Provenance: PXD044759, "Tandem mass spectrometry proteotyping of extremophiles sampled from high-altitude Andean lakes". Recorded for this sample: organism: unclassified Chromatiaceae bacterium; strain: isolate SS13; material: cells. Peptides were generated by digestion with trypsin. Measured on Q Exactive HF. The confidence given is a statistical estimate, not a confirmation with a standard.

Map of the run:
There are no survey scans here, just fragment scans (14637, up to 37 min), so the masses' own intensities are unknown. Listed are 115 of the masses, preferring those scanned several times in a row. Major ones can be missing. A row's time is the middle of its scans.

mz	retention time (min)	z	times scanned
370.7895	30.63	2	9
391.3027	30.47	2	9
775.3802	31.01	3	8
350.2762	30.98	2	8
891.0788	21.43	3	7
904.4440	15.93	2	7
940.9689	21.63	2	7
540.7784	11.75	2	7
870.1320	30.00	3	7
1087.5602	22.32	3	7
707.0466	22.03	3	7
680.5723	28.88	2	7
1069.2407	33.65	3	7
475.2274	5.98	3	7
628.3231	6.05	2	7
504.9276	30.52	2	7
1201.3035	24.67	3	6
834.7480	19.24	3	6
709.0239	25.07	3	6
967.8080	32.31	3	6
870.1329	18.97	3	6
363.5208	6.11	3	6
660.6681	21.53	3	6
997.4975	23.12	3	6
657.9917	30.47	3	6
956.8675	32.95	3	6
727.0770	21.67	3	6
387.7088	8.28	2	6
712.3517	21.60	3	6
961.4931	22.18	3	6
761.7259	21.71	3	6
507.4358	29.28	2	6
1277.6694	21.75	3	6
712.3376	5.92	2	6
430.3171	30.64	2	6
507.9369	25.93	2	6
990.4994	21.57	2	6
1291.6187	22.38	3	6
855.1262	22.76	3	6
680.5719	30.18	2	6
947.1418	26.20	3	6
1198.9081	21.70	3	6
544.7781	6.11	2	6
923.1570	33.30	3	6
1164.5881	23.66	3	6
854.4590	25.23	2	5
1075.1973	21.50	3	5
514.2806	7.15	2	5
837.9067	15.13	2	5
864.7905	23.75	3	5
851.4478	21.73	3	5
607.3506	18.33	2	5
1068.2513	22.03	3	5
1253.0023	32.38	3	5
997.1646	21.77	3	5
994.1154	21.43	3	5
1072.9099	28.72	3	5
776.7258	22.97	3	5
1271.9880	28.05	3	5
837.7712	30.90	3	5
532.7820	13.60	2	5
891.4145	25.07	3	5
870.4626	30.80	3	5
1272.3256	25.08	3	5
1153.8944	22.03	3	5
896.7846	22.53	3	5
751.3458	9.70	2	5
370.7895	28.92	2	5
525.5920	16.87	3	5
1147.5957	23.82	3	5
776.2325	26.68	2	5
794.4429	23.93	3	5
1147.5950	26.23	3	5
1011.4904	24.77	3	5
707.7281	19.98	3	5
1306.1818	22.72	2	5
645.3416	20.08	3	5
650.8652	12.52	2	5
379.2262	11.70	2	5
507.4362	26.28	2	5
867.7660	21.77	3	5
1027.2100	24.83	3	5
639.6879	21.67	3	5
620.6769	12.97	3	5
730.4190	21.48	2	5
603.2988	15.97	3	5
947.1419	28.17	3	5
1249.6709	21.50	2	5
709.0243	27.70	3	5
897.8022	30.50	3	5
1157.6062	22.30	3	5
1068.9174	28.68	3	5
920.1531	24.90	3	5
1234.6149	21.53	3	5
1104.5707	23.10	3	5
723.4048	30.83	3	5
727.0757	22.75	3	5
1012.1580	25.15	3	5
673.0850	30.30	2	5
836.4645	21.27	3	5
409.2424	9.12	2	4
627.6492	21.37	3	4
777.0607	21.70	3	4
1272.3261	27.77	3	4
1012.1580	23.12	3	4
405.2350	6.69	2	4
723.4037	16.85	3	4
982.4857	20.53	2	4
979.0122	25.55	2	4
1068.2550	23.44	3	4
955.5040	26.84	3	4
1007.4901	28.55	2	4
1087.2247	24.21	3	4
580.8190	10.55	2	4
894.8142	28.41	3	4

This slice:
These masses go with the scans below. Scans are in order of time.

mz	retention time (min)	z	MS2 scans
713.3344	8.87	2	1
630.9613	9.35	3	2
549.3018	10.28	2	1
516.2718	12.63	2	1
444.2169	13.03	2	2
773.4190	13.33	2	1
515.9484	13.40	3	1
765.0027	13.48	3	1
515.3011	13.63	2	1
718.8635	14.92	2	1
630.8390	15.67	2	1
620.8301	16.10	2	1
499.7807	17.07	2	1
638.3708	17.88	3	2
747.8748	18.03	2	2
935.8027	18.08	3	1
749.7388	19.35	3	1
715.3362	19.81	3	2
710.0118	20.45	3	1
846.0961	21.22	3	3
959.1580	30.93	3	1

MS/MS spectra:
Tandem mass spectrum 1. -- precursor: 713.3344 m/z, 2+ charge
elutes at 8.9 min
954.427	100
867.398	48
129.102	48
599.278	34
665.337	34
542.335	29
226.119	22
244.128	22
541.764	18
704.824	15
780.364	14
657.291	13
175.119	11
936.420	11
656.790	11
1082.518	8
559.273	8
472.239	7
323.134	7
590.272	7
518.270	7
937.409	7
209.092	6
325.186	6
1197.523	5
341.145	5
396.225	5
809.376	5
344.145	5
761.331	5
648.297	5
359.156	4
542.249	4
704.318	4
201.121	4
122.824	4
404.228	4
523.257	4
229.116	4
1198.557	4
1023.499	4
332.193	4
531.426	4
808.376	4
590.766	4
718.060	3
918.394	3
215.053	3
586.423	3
Fragment annotation: 175.119 = y1 | 404.228 = y3 | 518.270 = y4 | 665.337 = y5 | 780.364 = y6 | 867.398 = y7 | 954.427 = y8 | 1082.518 = y9 | 541.764 = y9^2 | 599.278 = y10^2 | 656.790 = y11^2 | 229.116 = b2 | 344.145 = b3 | 472.239 = b4 | 559.273 = b5 | 761.331 = b7 | 936.420 = y8-H2O | 937.409 = y8-NH3 | 590.272 = y10-H2O^2 | 590.766 = y10-NH3^2 | 542.249 = b5-NH3 | 201.121 = a2 | 704.824 = precursor-NH3^2 | 244.128 = internal-DK | 359.156 = internal-DDK | 657.291 = y11^2 13C
Candidate: LDDKSSDFNTQR - 99%

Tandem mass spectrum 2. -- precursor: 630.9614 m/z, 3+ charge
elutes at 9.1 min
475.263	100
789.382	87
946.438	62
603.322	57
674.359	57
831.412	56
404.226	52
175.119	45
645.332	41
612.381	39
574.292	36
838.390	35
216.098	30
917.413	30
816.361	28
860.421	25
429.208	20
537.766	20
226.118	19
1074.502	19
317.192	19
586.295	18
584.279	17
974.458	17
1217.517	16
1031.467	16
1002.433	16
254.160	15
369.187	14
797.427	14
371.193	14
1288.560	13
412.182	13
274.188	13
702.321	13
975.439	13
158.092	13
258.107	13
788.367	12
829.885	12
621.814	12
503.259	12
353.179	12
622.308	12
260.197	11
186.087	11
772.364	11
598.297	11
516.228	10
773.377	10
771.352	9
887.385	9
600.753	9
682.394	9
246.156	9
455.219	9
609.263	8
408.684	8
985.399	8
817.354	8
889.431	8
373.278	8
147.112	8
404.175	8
Fragment annotation: 175.119 = y1 | 246.156 = y2 | 404.226 = y4 | 475.263 = y5 | 603.322 = y6 | 674.359 = y7 | 789.382 = y8 | 860.421 = y9 | 974.458 = y10 | 838.390 = y16^2 | 216.098 = b2 | 584.279 = b5 | 788.367 = b7 | 917.413 = b8 | 1031.467 = b9 | 516.228 = b9^2 | 1217.517 = b11 | 609.263 = b11^2 | 1288.560 = b12 | 158.092 = y1-NH3 | 586.295 = y6-NH3 | 772.364 = y8-NH3 | 829.885 = y16-NH3^2 | 771.352 = b7-NH3 | 600.753 = b11-NH3^2 | 186.087 = internal-NA | 254.160 = internal-PR | 258.107 = internal-AN[Deamidated]A | 369.187 = internal-PRD | 702.321 = internal-PRDGFE
Candidate: TNPRDGFENAN[Deamidated]AQAGTAR - 99%

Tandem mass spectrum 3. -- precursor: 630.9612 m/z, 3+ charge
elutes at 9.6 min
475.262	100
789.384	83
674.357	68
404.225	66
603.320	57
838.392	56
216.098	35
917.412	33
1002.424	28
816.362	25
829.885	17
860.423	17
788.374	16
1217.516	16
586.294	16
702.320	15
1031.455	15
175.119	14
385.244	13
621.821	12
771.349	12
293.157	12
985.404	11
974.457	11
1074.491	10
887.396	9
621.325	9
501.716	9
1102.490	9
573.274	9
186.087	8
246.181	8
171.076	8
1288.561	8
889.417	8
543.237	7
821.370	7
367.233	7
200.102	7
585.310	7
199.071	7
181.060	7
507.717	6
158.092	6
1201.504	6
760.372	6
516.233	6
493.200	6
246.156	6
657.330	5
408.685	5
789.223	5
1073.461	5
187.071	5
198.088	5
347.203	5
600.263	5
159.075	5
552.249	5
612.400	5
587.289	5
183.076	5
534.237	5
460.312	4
Same precursor as scan 2 and at about the same time. Shared peaks include scan 2's y4, y5, y6, y7, y8, y9, y10 and y16^2.
Fragment annotation: 175.119 = y1 | 246.156 = y2 | 347.203 = y3 | 404.225 = y4 | 475.262 = y5 | 603.320 = y6 | 674.357 = y7 | 789.384 = y8 | 860.423 = y9 | 974.457 = y10 | 838.392 = y16^2 | 216.098 = b2 | 788.374 = b7 | 917.412 = b8 | 1031.455 = b9 | 516.233 = b9^2 | 1102.490 = b10 | 1217.516 = b11 | 1288.561 = b12 | 158.092 = y1-NH3 | 585.310 = y6-H2O | 586.294 = y6-NH3 | 293.157 = y6-H2O^2 | 657.330 = y7-NH3 | 829.885 = y16-NH3^2 | 198.088 = b2-H2O | 199.071 = b2-NH3 | 771.349 = b7-NH3 | 507.717 = b9-NH3^2 | 543.237 = b10-NH3^2 | 600.263 = b11-H2O^2 | 760.372 = a7 | 889.417 = a8 | 1074.491 = a10 | 159.075 = internal-GT | 186.087 = internal-NA | 187.071 = internal-AN[Deamidated] | 200.102 = internal-AQ | 573.274 = internal-PRDGF | 702.320 = internal-PRDGFE
Candidate: TNPRDGFENAN[Deamidated]AQAGTAR - 99%

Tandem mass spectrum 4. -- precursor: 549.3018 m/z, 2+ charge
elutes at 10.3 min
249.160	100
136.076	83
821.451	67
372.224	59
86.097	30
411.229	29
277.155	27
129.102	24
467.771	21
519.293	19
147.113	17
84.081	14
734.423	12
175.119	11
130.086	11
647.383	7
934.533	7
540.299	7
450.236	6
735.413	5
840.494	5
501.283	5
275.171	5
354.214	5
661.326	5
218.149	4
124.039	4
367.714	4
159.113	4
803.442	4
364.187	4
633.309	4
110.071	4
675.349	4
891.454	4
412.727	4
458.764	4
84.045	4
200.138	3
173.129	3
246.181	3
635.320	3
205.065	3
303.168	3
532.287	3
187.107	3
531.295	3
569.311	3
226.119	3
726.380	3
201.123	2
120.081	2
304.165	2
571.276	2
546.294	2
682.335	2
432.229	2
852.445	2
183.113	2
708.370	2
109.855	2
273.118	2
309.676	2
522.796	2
Fragment annotation: 147.113 = y1 | 218.149 = y2 | 275.171 = y3 | 372.224 = y4 | 519.293 = y5 | 647.383 = y6 | 734.423 = y7 | 367.714 = y7^2 | 821.451 = y8 | 411.229 = y8^2 | 934.533 = y9 | 467.771 = y9^2 | 277.155 = b2 | 364.187 = b3 | 726.380 = b6 | 129.102 = y1-H2O | 130.086 = y1-NH3 | 200.138 = y2-H2O | 201.123 = y2-NH3 | 354.214 = y4-H2O | 803.442 = y8-H2O | 458.764 = y9-H2O^2 | 708.370 = b6-H2O | 249.160 = a2 | 540.299 = precursor-H2O^2 | 226.119 = internal-PGA | 303.168 = internal-SSK | 450.236 = internal-SSKF | 84.081 = Imm-K-NH3 | 86.097 = Imm-L/I | 120.081 = Imm-F | 136.076 = Imm-Y
Candidate: YLSSKFPGAK - 99%

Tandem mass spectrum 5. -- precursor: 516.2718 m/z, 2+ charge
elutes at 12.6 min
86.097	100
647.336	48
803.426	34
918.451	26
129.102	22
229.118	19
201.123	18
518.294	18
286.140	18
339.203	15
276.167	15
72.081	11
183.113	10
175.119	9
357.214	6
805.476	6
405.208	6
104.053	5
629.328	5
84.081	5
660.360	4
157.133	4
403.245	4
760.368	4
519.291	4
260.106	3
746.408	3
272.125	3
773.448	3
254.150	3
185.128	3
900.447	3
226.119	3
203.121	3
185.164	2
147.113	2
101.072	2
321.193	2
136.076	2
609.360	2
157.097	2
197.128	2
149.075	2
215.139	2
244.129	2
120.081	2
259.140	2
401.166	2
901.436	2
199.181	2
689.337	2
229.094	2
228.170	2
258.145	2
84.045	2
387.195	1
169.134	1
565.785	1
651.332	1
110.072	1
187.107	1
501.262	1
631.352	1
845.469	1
Fragment annotation: no assignments
Candidate: unknown

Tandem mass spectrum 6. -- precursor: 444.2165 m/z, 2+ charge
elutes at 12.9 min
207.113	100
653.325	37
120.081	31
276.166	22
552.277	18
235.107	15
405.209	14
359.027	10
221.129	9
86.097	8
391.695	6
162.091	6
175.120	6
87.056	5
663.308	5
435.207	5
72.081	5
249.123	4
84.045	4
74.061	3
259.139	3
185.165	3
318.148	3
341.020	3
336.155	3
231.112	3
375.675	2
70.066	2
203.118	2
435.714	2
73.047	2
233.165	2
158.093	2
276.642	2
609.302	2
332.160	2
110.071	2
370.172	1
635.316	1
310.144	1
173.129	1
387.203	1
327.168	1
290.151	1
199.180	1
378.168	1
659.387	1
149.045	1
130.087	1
Fragment annotation: 175.120 = y1 | 276.166 = y2 | 405.209 = y3 | 552.277 = y4 | 276.642 = y4^2 | 653.325 = y5 | 327.168 = y5^2 | 235.107 = b2 | 336.155 = b3 | 158.093 = y1-NH3 | 259.139 = y2-NH3 | 387.203 = y3-H2O | 635.316 = y5-H2O | 391.695 = y6-H2O^2 | 318.148 = b3-H2O | 207.113 = a2 | 435.207 = precursor-H2O^2 | 221.129 = internal-FT-CO | 231.112 = internal-FT-H2O | 249.123 = internal-FT | 378.168 = internal-TFE | 74.061 = Imm-T | 84.045 = Imm-E-H2O | 120.081 = Imm-F
Candidate: SFTFETR - 98%

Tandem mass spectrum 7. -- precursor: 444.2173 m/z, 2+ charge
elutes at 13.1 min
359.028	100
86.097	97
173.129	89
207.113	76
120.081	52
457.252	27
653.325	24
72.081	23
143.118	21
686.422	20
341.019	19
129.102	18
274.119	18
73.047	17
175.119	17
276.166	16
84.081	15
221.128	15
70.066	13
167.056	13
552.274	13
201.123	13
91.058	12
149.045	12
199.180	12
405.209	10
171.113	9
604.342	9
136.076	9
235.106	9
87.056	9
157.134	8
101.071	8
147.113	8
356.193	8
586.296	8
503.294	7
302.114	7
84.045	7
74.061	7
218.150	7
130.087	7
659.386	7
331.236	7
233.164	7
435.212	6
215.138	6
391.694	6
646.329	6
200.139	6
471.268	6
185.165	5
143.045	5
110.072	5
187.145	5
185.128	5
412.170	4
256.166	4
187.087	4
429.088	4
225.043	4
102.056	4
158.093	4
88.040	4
Same precursor as scan 6 and at about the same time. Recurring here: scan 6's b2, y1, y2, y3, y4 and y5.
Fragment annotation: 175.119 = y1 | 276.166 = y2 | 405.209 = y3 | 552.274 = y4 | 653.325 = y5 | 235.106 = b2 | 158.093 = y1-NH3 | 391.694 = y6-H2O^2 | 207.113 = a2 | 435.212 = precursor-H2O^2 | 74.061 = Imm-T | 84.045 = Imm-E-H2O | 102.056 = Imm-E | 120.081 = Imm-F
Candidate: SFTFETR - 98%

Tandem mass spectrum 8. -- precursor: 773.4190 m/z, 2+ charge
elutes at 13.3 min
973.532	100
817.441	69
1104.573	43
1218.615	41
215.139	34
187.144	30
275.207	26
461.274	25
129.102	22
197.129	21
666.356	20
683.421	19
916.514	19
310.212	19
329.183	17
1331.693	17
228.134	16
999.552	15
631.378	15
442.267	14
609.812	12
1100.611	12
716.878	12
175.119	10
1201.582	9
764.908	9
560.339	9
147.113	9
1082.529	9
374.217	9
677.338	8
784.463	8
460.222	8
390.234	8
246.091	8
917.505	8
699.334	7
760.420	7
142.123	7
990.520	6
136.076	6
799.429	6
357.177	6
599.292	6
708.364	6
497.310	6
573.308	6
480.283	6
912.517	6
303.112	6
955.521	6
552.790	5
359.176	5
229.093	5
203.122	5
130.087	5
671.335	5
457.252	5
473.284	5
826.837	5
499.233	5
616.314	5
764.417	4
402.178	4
Fragment annotation: 147.113 = y1 | 275.207 = y2 | 390.234 = y3 | 461.274 = y4 | 560.339 = y5 | 631.378 = y6 | 760.420 = y7 | 817.441 = y8 | 916.514 = y9 | 973.532 = y10 | 1104.573 = y11 | 552.790 = y11^2 | 1218.615 = y12 | 609.812 = y12^2 | 1331.693 = y13 | 666.356 = y13^2 | 716.878 = y14^2 | 215.139 = b2 | 442.267 = b4 | 573.308 = b5 | 129.102 = y1-H2O | 130.087 = y1-NH3 | 799.429 = y8-H2O | 955.521 = y10-H2O | 1201.582 = y12-NH3 | 708.364 = y14-NH3^2 | 197.129 = b2-H2O | 310.212 = b3-H2O | 187.144 = a2 | 764.417 = precursor-H2O^2 | 764.908 = precursor-NH3^2 | 228.134 = internal-LN | 246.091 = internal-NM | 303.112 = internal-NMG | 329.183 = internal-TLN | 357.177 = internal-VGEA | 359.176 = internal-LNM | 402.178 = internal-NMGV | 460.222 = internal-TLNM
Candidate: ITLNMGVGEAVADKK - 99%

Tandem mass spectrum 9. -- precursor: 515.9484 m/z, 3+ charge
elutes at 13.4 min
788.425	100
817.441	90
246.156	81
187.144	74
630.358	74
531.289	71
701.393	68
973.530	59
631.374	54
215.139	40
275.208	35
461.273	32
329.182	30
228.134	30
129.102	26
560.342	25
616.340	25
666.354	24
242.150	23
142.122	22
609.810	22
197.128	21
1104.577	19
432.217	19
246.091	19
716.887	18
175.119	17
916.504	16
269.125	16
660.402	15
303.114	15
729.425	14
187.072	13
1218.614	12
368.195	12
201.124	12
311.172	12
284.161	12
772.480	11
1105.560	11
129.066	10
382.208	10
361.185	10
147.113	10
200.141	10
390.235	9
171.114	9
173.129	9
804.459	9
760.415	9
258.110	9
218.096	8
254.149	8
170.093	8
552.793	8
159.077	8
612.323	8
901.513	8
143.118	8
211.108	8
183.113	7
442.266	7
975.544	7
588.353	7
Same neutral mass as scan 8, at another charge and at about the same time. The peaks in common include scan 8's y8, y9, y10, y11, y11^2, y12, y12^2 and y13^2.
Fragment annotation: 147.113 = y1 | 275.208 = y2 | 390.235 = y3 | 461.273 = y4 | 560.342 = y5 | 631.374 = y6 | 760.415 = y7 | 817.441 = y8 | 916.504 = y9 | 973.530 = y10 | 1104.577 = y11 | 552.793 = y11^2 | 1218.614 = y12 | 609.810 = y12^2 | 666.354 = y13^2 | 215.139 = b2 | 442.266 = b4 | 129.102 = y1-H2O | 197.128 = b2-H2O | 612.323 = b6-H2O | 187.144 = a2 | 258.110 = internal-GEA | 303.114 = internal-NMG
Candidate: ITLNMGVGEAVADKK - 99%
Probably mixed in: GALSAVVADAR (2+, m/z 515.29): 129.066 = b2 | 175.119 = y1 | 242.150 = b3 | 246.156 = y2 | 329.182 = b4 | 361.185 = y3 | 432.217 = y4 | 531.289 = y5 | 630.358 = y6 | 701.393 = y7 | 788.425 = y8 | 901.513 = y9

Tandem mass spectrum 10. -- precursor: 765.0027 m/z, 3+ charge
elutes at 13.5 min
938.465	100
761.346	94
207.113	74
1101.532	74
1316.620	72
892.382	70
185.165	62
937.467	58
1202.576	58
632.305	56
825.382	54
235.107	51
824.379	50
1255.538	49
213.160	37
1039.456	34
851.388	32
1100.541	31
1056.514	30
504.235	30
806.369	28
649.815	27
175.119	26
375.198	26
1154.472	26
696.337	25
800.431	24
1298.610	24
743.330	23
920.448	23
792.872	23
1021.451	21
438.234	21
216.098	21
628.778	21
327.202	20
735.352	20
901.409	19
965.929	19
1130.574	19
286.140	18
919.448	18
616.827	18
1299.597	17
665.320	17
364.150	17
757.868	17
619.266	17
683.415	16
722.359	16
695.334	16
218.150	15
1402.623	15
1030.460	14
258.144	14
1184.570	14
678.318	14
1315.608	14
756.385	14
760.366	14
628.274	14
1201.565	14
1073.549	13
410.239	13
Fragment annotation: 806.369 = y7 | 919.448 = y8 | 1056.514 = y9 | 1184.570 = y10 | 735.352 = y13^2 | 792.872 = y14^2 | 235.107 = b2 | 364.150 = b3 | 258.144 = y2-H2O | 892.382 = y16-NH3^2 | 207.113 = a2
Candidate: YAEETDDGDIQHIDVNAMEK - 90%
Probably mixed in: LGEVHEGESTTDFMEQEAER (3+, m/z 765.33): 175.119 = y1 | 375.198 = y3 | 665.320 = b6 | 761.346 = y6 | 851.388 = b8 | 1039.456 = y8 | 1154.472 = y9 | 1255.538 = b12

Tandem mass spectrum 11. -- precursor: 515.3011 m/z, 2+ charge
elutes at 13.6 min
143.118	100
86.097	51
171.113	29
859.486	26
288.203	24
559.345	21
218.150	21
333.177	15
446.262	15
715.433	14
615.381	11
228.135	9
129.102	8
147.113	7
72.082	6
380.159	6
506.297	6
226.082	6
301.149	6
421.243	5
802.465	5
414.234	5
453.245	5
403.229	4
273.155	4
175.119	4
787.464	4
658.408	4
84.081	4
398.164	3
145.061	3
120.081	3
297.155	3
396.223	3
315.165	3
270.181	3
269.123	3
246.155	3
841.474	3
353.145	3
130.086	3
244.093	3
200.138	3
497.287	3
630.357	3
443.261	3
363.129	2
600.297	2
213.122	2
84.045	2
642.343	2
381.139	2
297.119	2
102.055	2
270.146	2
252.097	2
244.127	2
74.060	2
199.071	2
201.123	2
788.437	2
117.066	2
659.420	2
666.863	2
Fragment annotation: 147.113 = y1 | 218.150 = y2 | 333.177 = y3 | 446.262 = y4 | 559.345 = y5 | 658.408 = y6 | 715.433 = y7 | 802.465 = y8 | 859.486 = y9 | 171.113 = b2 | 228.135 = b3 | 315.165 = b4 | 129.102 = y1-H2O | 130.086 = y1-NH3 | 201.123 = y2-NH3 | 841.474 = y9-H2O | 421.243 = y9-H2O^2 | 297.155 = b4-H2O | 453.245 = b6-H2O | 143.118 = a2 | 200.138 = a3 | 506.297 = precursor-H2O^2 | 117.066 = internal-GS-CO | 145.061 = internal-GS | 244.127 = internal-SGV | 270.181 = internal-GVI | 301.149 = internal-GSGV | 72.082 = Imm-V | 84.081 = Imm-K-NH3 | 86.097 = Imm-L/I
Candidate: GLGSGVIIDAK - 99%

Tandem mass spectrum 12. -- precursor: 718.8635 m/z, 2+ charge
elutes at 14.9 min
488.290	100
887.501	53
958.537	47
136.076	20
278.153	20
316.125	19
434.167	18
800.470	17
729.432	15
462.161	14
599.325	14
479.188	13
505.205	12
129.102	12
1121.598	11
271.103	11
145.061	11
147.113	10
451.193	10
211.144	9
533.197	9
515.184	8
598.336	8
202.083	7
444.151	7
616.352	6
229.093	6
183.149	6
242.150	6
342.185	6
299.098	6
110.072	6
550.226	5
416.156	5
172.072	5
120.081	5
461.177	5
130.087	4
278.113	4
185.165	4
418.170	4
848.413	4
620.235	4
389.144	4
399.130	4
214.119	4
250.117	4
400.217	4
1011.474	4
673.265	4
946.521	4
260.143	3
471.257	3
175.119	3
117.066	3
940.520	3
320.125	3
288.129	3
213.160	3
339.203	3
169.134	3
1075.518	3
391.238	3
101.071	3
Fragment annotation: 147.113 = y1 | 278.153 = y2 | 391.238 = y3 | 488.290 = y4 | 616.352 = y5 | 729.432 = y6 | 800.470 = y7 | 887.501 = y8 | 958.537 = y9 | 1121.598 = y10 | 145.061 = b2 | 202.083 = b3 | 316.125 = b4 | 479.188 = b5 | 550.226 = b6 | 129.102 = y1-H2O | 130.087 = y1-NH3 | 260.143 = y2-H2O | 599.325 = y5-NH3 | 940.520 = y9-H2O | 299.098 = b4-NH3 | 461.177 = b5-H2O | 462.161 = b5-NH3 | 533.197 = b6-NH3 | 620.235 = b7-NH3 | 117.066 = a2 | 288.129 = a4 | 451.193 = a5 | 172.072 = internal-GN | 183.149 = internal-PI-CO | 211.144 = internal-PI | 229.093 = internal-GGN | 242.150 = internal-LQ | 250.117 = internal-NY-CO | 278.113 = internal-NY | 339.203 = internal-LQP | 342.185 = internal-PIM | 400.217 = internal-SALQ | 101.071 = Imm-Q | 136.076 = Imm-Y
Candidate: SGGNYASALQPIMK - 99%

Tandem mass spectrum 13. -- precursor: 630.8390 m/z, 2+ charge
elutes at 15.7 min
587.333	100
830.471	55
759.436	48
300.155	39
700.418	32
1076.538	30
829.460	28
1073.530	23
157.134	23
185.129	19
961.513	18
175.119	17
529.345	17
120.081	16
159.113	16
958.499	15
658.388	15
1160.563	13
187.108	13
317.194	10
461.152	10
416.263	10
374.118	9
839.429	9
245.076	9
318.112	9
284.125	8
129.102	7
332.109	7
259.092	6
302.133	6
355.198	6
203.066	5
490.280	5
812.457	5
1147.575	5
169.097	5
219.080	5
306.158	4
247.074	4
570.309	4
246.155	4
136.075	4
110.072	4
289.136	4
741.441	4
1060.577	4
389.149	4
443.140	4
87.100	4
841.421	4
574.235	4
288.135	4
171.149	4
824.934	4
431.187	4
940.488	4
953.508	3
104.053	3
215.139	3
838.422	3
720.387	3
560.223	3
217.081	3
Fragment annotation: 175.119 = y1 | 246.155 = y2 | 317.194 = y3 | 416.263 = y4 | 529.345 = y5 | 658.388 = y6 | 759.436 = y7 | 830.471 = y8 | 961.513 = y9 | 1076.538 = y10 | 1147.575 = y11 | 185.129 = b2 | 300.155 = b3 | 812.457 = y8-H2O | 157.134 = a2 | 219.080 = internal-DM-CO | 247.074 = internal-DM | 284.125 = internal-ATE-H2O | 302.133 = internal-ATE | 318.112 = internal-ADM | 389.149 = internal-ADMA | 104.053 = Imm-M
Candidate: LADMATELVAAR - 90%

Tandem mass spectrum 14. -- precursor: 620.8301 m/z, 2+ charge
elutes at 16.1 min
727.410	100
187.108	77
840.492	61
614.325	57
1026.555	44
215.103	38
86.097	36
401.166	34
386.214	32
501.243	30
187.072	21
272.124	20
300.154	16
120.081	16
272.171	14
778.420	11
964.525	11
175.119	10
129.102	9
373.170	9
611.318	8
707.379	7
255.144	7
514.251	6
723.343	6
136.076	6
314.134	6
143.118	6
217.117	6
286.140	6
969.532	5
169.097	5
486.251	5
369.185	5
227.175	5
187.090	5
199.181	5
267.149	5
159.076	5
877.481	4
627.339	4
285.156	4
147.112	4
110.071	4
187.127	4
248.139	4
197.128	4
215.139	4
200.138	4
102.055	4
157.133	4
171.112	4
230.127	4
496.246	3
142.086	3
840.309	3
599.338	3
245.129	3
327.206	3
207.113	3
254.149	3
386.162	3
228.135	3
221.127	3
Fragment annotation: 175.119 = y1 | 272.171 = y2 | 386.214 = y3 | 501.243 = y4 | 614.325 = y5 | 727.410 = y6 | 840.492 = y7 | 969.532 = y8 | 1026.555 = y9 | 215.103 = b2 | 272.124 = b3 | 401.166 = b4 | 514.251 = b5 | 627.339 = b6 | 255.144 = y2-NH3 | 369.185 = y3-NH3 | 496.246 = b5-H2O | 187.108 = a2 | 373.170 = a4 | 599.338 = a6 | 159.076 = internal-GE-CO | 187.072 = internal-GE | 199.181 = internal-IL-CO | 227.175 = internal-IL | 286.140 = internal-VGE | 300.154 = internal-GEI | 86.097 = Imm-L/I | 102.055 = Imm-E
Candidate: DVGEILIDNPR - 99%

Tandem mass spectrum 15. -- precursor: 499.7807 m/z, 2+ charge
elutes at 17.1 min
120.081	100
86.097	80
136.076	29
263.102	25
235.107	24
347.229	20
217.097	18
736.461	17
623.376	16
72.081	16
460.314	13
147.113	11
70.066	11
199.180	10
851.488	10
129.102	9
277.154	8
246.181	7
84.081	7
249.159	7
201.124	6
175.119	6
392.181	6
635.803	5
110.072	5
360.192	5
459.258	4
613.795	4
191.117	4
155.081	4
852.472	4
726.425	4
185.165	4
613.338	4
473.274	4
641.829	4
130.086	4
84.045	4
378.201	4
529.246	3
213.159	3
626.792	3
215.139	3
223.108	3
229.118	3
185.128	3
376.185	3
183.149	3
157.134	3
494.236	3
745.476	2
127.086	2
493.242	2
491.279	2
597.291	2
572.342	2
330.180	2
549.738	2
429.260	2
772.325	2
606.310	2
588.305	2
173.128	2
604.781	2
Fragment annotation: 147.113 = y1 | 246.181 = y2 | 347.229 = y3 | 460.314 = y4 | 623.376 = y5 | 736.461 = y6 | 851.488 = y7 | 263.102 = b2 | 376.185 = b3 | 129.102 = y1-H2O | 130.086 = y1-NH3 | 235.107 = a2 | 173.128 = internal-TV-CO | 201.124 = internal-TV | 215.139 = internal-IT | 229.118 = internal-DL | 249.159 = internal-LY-CO | 277.154 = internal-LY | 360.192 = internal-YIT-H2O | 378.201 = internal-YIT | 392.181 = internal-DLY | 72.081 = Imm-V | 84.081 = Imm-K-NH3 | 86.097 = Imm-L/I | 120.081 = Imm-F | 136.076 = Imm-Y
Candidate: FDLYITVK - 99%

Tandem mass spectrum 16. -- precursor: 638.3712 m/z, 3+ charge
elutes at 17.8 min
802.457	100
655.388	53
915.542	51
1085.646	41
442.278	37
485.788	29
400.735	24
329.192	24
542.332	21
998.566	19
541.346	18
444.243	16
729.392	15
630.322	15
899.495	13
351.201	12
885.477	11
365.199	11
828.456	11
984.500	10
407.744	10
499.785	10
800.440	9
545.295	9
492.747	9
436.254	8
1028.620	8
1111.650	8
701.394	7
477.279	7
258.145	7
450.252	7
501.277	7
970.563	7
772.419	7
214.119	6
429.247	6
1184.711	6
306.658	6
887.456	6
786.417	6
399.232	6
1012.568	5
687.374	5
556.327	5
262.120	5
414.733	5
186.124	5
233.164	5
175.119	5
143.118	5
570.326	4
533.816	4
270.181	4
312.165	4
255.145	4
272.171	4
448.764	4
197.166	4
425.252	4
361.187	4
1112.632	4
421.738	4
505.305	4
Fragment annotation: 175.119 = y1 | 272.171 = y2 | 329.192 = y3 | 442.278 = y4 | 541.346 = y5 | 655.388 = y6 | 802.457 = y7 | 915.542 = y8 | 1028.620 = y9 | 1085.646 = y10 | 1184.711 = y11 | 501.277 = b4 | 630.322 = b5 | 729.392 = b6 | 365.199 = b6^2 | 828.456 = b7 | 414.733 = b7^2 | 885.477 = b8 | 998.566 = b9 | 499.785 = b9^2 | 1111.650 = b10 | 556.327 = b10^2 | 255.145 = y2-NH3 | 312.165 = y3-NH3 | 425.252 = y4-NH3 | 306.658 = b5-H2O^2 | 701.394 = a6 | 970.563 = a9 | 186.124 = internal-NV-CO | 214.119 = internal-NV | 258.145 = internal-KE | 262.120 = internal-FN | 270.181 = internal-VGL | 361.187 = internal-FNV
Candidate: TRDKEVVGLLFNVLGPR - 99%

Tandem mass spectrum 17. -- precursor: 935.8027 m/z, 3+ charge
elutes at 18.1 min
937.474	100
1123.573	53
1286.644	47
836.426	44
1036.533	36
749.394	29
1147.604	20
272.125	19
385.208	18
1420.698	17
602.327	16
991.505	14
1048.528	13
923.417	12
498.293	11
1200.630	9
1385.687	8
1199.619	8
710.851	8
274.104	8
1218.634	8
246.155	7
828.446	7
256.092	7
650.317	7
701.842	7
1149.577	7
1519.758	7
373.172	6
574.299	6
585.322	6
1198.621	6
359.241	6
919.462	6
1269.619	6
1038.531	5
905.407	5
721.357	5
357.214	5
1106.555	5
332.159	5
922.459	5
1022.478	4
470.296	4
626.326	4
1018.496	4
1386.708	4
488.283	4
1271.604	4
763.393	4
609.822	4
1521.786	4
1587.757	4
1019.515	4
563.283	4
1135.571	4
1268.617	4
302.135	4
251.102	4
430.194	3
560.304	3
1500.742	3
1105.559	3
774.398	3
Fragment annotation: 246.155 = y2 | 359.241 = y3 | 488.283 = y4 | 602.327 = y5 | 749.394 = y6 | 836.426 = y7 | 937.474 = y8 | 1036.533 = y9 | 1123.573 = y10 | 1286.644 = y11 | 1385.687 = y12 | 1500.742 = y13 | 1587.757 = y14 | 272.125 = b3 | 385.208 = b4 | 498.293 = b5 | 585.322 = b6 | 357.214 = b7^2 | 828.446 = b8 | 991.505 = b9 | 1048.528 = b10 | 1147.604 = b11 | 574.299 = b11^2 | 1218.634 = b12 | 609.822 = b12^2 | 1420.698 = b14 | 710.851 = b14^2 | 1519.758 = b15 | 919.462 = y8-H2O | 1019.515 = y9-NH3 | 1105.559 = y10-H2O | 1106.555 = y10-NH3 | 1268.617 = y11-H2O | 1269.619 = y11-NH3 | 1200.630 = b12-H2O | 701.842 = b14-H2O^2 | 1271.604 = b24-H2O^2 | 470.296 = a5 | 251.102 = internal-YS | 256.092 = internal-ASD-H2O | 274.104 = internal-ASD | 302.135 = internal-SDV | 373.172 = internal-VASD
Candidate: AAEILSKDYGVASDVYSVTSFNELAR - 99%

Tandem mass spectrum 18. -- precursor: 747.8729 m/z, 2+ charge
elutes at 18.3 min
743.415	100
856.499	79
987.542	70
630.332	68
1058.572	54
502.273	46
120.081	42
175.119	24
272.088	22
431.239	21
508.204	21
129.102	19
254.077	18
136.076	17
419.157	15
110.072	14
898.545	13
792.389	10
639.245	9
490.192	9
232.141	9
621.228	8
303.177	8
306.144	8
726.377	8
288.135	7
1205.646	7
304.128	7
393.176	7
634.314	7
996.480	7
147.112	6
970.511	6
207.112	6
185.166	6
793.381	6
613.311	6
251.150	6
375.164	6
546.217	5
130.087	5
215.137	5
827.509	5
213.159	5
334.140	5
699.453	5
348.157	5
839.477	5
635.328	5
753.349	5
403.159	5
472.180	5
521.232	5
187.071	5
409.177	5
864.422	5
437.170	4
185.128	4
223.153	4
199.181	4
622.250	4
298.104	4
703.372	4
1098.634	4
Fragment annotation: 175.119 = y1 | 303.177 = y2 | 431.239 = y3 | 502.273 = y4 | 630.332 = y5 | 743.415 = y6 | 856.499 = y7 | 987.542 = y8 | 1058.572 = y9 | 1205.646 = y10 | 437.170 = b4 | 508.204 = b5 | 639.245 = b6 | 613.311 = y5-NH3 | 839.477 = y7-NH3 | 970.511 = y8-NH3 | 272.088 = b3-H2O | 419.157 = b4-H2O | 490.192 = b5-H2O | 621.228 = b6-H2O | 288.135 = internal-SFA-H2O | 306.144 = internal-SFA | 393.176 = internal-SSFA | 120.081 = Imm-F
Candidate: DSSFAMLLQAQQR - 99%

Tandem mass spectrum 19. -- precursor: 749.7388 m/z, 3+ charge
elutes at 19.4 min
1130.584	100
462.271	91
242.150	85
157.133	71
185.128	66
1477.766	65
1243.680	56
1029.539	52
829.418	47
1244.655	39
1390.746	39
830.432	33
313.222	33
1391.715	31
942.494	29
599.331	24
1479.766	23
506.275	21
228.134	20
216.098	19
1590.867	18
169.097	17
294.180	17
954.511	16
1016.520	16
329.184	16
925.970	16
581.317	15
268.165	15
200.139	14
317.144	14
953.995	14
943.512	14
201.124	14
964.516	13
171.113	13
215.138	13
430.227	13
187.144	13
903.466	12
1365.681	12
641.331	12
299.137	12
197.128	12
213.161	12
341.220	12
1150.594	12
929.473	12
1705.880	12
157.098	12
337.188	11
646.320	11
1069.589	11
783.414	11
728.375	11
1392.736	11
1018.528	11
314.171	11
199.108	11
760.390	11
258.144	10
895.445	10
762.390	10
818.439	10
Fragment annotation: 294.180 = y2 | 462.271 = y4 | 599.331 = y5 | 728.375 = y6 | 829.418 = y7 | 942.494 = y8 | 1029.539 = y9 | 1130.584 = y10 | 1243.680 = y11 | 1390.746 = y12 | 1477.766 = y13 | 1590.867 = y14 | 903.466 = y16^2 | 953.995 = y17^2 | 185.128 = b2 | 242.150 = b3 | 341.220 = b4 | 506.275 = y9-H2O^2 | 157.133 = a2 | 313.222 = a4 | 157.098 = internal-GV | 169.097 = internal-PA | 187.144 = internal-LT-CO | 197.128 = internal-LT-H2O | 200.139 = internal-NL-CO | 201.124 = internal-VT | 215.138 = internal-LT | 216.098 = internal-TN | 228.134 = internal-NL | 258.144 = internal-GVT | 299.137 = internal-TTN-H2O | 317.144 = internal-TTN | 329.184 = internal-TNL | 430.227 = internal-TTNL
Candidate: IAGVTTNLSFLTSLTEHPAFK - 99%

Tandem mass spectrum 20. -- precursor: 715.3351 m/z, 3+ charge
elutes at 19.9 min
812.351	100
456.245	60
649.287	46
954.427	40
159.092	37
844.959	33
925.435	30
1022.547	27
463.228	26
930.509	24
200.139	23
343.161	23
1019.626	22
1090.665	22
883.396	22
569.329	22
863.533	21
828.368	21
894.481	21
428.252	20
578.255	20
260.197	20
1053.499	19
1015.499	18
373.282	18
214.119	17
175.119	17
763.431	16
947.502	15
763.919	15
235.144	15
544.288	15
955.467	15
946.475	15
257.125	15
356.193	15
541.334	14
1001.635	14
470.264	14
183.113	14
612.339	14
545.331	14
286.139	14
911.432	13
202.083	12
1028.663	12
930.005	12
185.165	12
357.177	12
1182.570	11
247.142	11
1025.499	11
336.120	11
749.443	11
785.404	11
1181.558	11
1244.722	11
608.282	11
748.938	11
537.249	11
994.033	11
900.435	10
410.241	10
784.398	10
Fragment annotation: 175.119 = y1 | 537.249 = y4 | 608.282 = y5 | 828.368 = y7 | 612.339 = b6 | 544.288 = y5-CH4SO | 911.432 = y8-CH4SO | 185.165 = a2
Candidate: IVDANVPLSEMFGYATNM[Oxidation]R - 60%

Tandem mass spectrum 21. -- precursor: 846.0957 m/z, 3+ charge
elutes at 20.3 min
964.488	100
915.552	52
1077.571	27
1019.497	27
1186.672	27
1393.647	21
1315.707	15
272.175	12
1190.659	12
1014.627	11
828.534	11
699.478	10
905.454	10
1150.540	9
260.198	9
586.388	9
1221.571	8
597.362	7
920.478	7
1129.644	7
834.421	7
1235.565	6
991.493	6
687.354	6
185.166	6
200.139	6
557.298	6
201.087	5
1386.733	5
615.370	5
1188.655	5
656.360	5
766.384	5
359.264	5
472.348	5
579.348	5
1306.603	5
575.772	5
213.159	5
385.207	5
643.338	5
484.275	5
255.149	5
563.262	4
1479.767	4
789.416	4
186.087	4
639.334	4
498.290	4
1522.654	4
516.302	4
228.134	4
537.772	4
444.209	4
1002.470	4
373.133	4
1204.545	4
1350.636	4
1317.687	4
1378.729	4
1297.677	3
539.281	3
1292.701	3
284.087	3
Fragment annotation: 260.198 = y2 | 359.264 = y3 | 472.348 = y4 | 586.388 = y5 | 699.478 = y6 | 828.534 = y7 | 915.552 = y8 | 1014.627 = y9 | 1129.644 = y10 | 1186.672 = y11 | 1386.733 = y13 | 200.139 = b2 | 687.354 = b6 | 834.421 = b7 | 905.454 = b8 | 1019.497 = b9 | 1150.540 = b10 | 575.772 = b10^2 | 1350.636 = b12 | 1522.654 = b14 | 539.281 = b5-NH3 | 1002.470 = b9-NH3 | 373.133 = internal-EAGD | 444.209 = internal-SELN
Candidate: AKLENMFANMEAGDVSELNIVLK - 85% / AKLENMFANMAEGDVSELNIVLK - 15%
These differ by one swap of neighbours.

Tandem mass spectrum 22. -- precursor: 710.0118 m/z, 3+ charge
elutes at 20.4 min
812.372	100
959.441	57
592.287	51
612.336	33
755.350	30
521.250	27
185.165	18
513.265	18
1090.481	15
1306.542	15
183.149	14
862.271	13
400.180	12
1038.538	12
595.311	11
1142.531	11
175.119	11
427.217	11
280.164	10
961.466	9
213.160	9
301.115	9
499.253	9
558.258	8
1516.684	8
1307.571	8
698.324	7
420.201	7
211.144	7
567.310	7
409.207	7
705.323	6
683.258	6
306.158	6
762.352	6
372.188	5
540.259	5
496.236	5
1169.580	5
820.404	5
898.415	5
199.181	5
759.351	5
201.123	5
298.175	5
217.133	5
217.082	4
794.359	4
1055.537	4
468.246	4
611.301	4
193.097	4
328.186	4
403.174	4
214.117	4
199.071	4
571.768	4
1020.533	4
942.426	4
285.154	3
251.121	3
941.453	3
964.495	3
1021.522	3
Fragment annotation: 175.119 = y1 | 306.158 = y2 | 420.201 = y3 | 521.250 = y4 | 592.287 = y5 | 755.350 = y6 | 812.372 = y7 | 959.441 = y8 | 1090.481 = y9 | 1306.542 = y11 | 1516.684 = y13 | 213.160 = b2 | 328.186 = b3 | 513.265 = b5 | 612.336 = b6 | 1038.538 = b10 | 1169.580 = b11 | 403.174 = y3-NH3 | 794.359 = y7-H2O | 496.236 = b5-NH3 | 595.311 = b6-NH3 | 1020.533 = b10-H2O | 1021.522 = b10-NH3 | 185.165 = a2 | 183.149 = internal-PL-CO | 199.071 = internal-SE-H2O | 201.123 = internal-LS | 211.144 = internal-PL | 214.117 = internal-NV | 217.082 = internal-SE | 280.164 = internal-PLS-H2O | 285.154 = internal-ANV | 298.175 = internal-PLS | 301.115 = internal-DAN | 400.180 = internal-VDAN | 427.217 = internal-PLSE | 558.258 = internal-PLSEM | 705.323 = internal-PLSEMF
Candidate: IVDANVPLSEMFGYATNMR - 99%

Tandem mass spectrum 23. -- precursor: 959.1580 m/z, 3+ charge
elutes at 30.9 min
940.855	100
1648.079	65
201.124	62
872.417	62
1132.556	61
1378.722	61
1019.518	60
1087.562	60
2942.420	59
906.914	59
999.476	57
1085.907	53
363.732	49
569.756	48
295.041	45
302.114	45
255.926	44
Fragment annotation: no assignments
Candidate: unassigned

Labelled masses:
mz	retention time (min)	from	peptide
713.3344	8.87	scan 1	LDDKSSDFNTQR
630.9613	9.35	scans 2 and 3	TNPRDGFENAN[Deamidated]AQAGTAR
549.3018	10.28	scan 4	YLSSKFPGAK
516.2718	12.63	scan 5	unknown
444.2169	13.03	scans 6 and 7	SFTFETR
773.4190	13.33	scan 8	ITLNMGVGEAVADKK
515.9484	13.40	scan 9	ITLNMGVGEAVADKK
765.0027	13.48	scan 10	YAEETDDGDIQHIDVNAMEK
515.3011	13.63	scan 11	GLGSGVIIDAK
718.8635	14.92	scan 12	SGGNYASALQPIMK
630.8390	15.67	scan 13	LADMATELVAAR
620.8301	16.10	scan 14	DVGEILIDNPR
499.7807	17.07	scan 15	FDLYITVK
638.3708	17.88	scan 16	TRDKEVVGLLFNVLGPR
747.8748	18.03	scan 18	DSSFAMLLQAQQR
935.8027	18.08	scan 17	AAEILSKDYGVASDVYSVTSFNELAR
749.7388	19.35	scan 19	IAGVTTNLSFLTSLTEHPAFK
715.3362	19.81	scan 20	IVDANVPLSEMFGYATNM[Oxidation]R (uncertain)
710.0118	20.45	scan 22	IVDANVPLSEMFGYATNMR
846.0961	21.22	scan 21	AKLENMFANMEAGDVSELNIVLK
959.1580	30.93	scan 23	unknown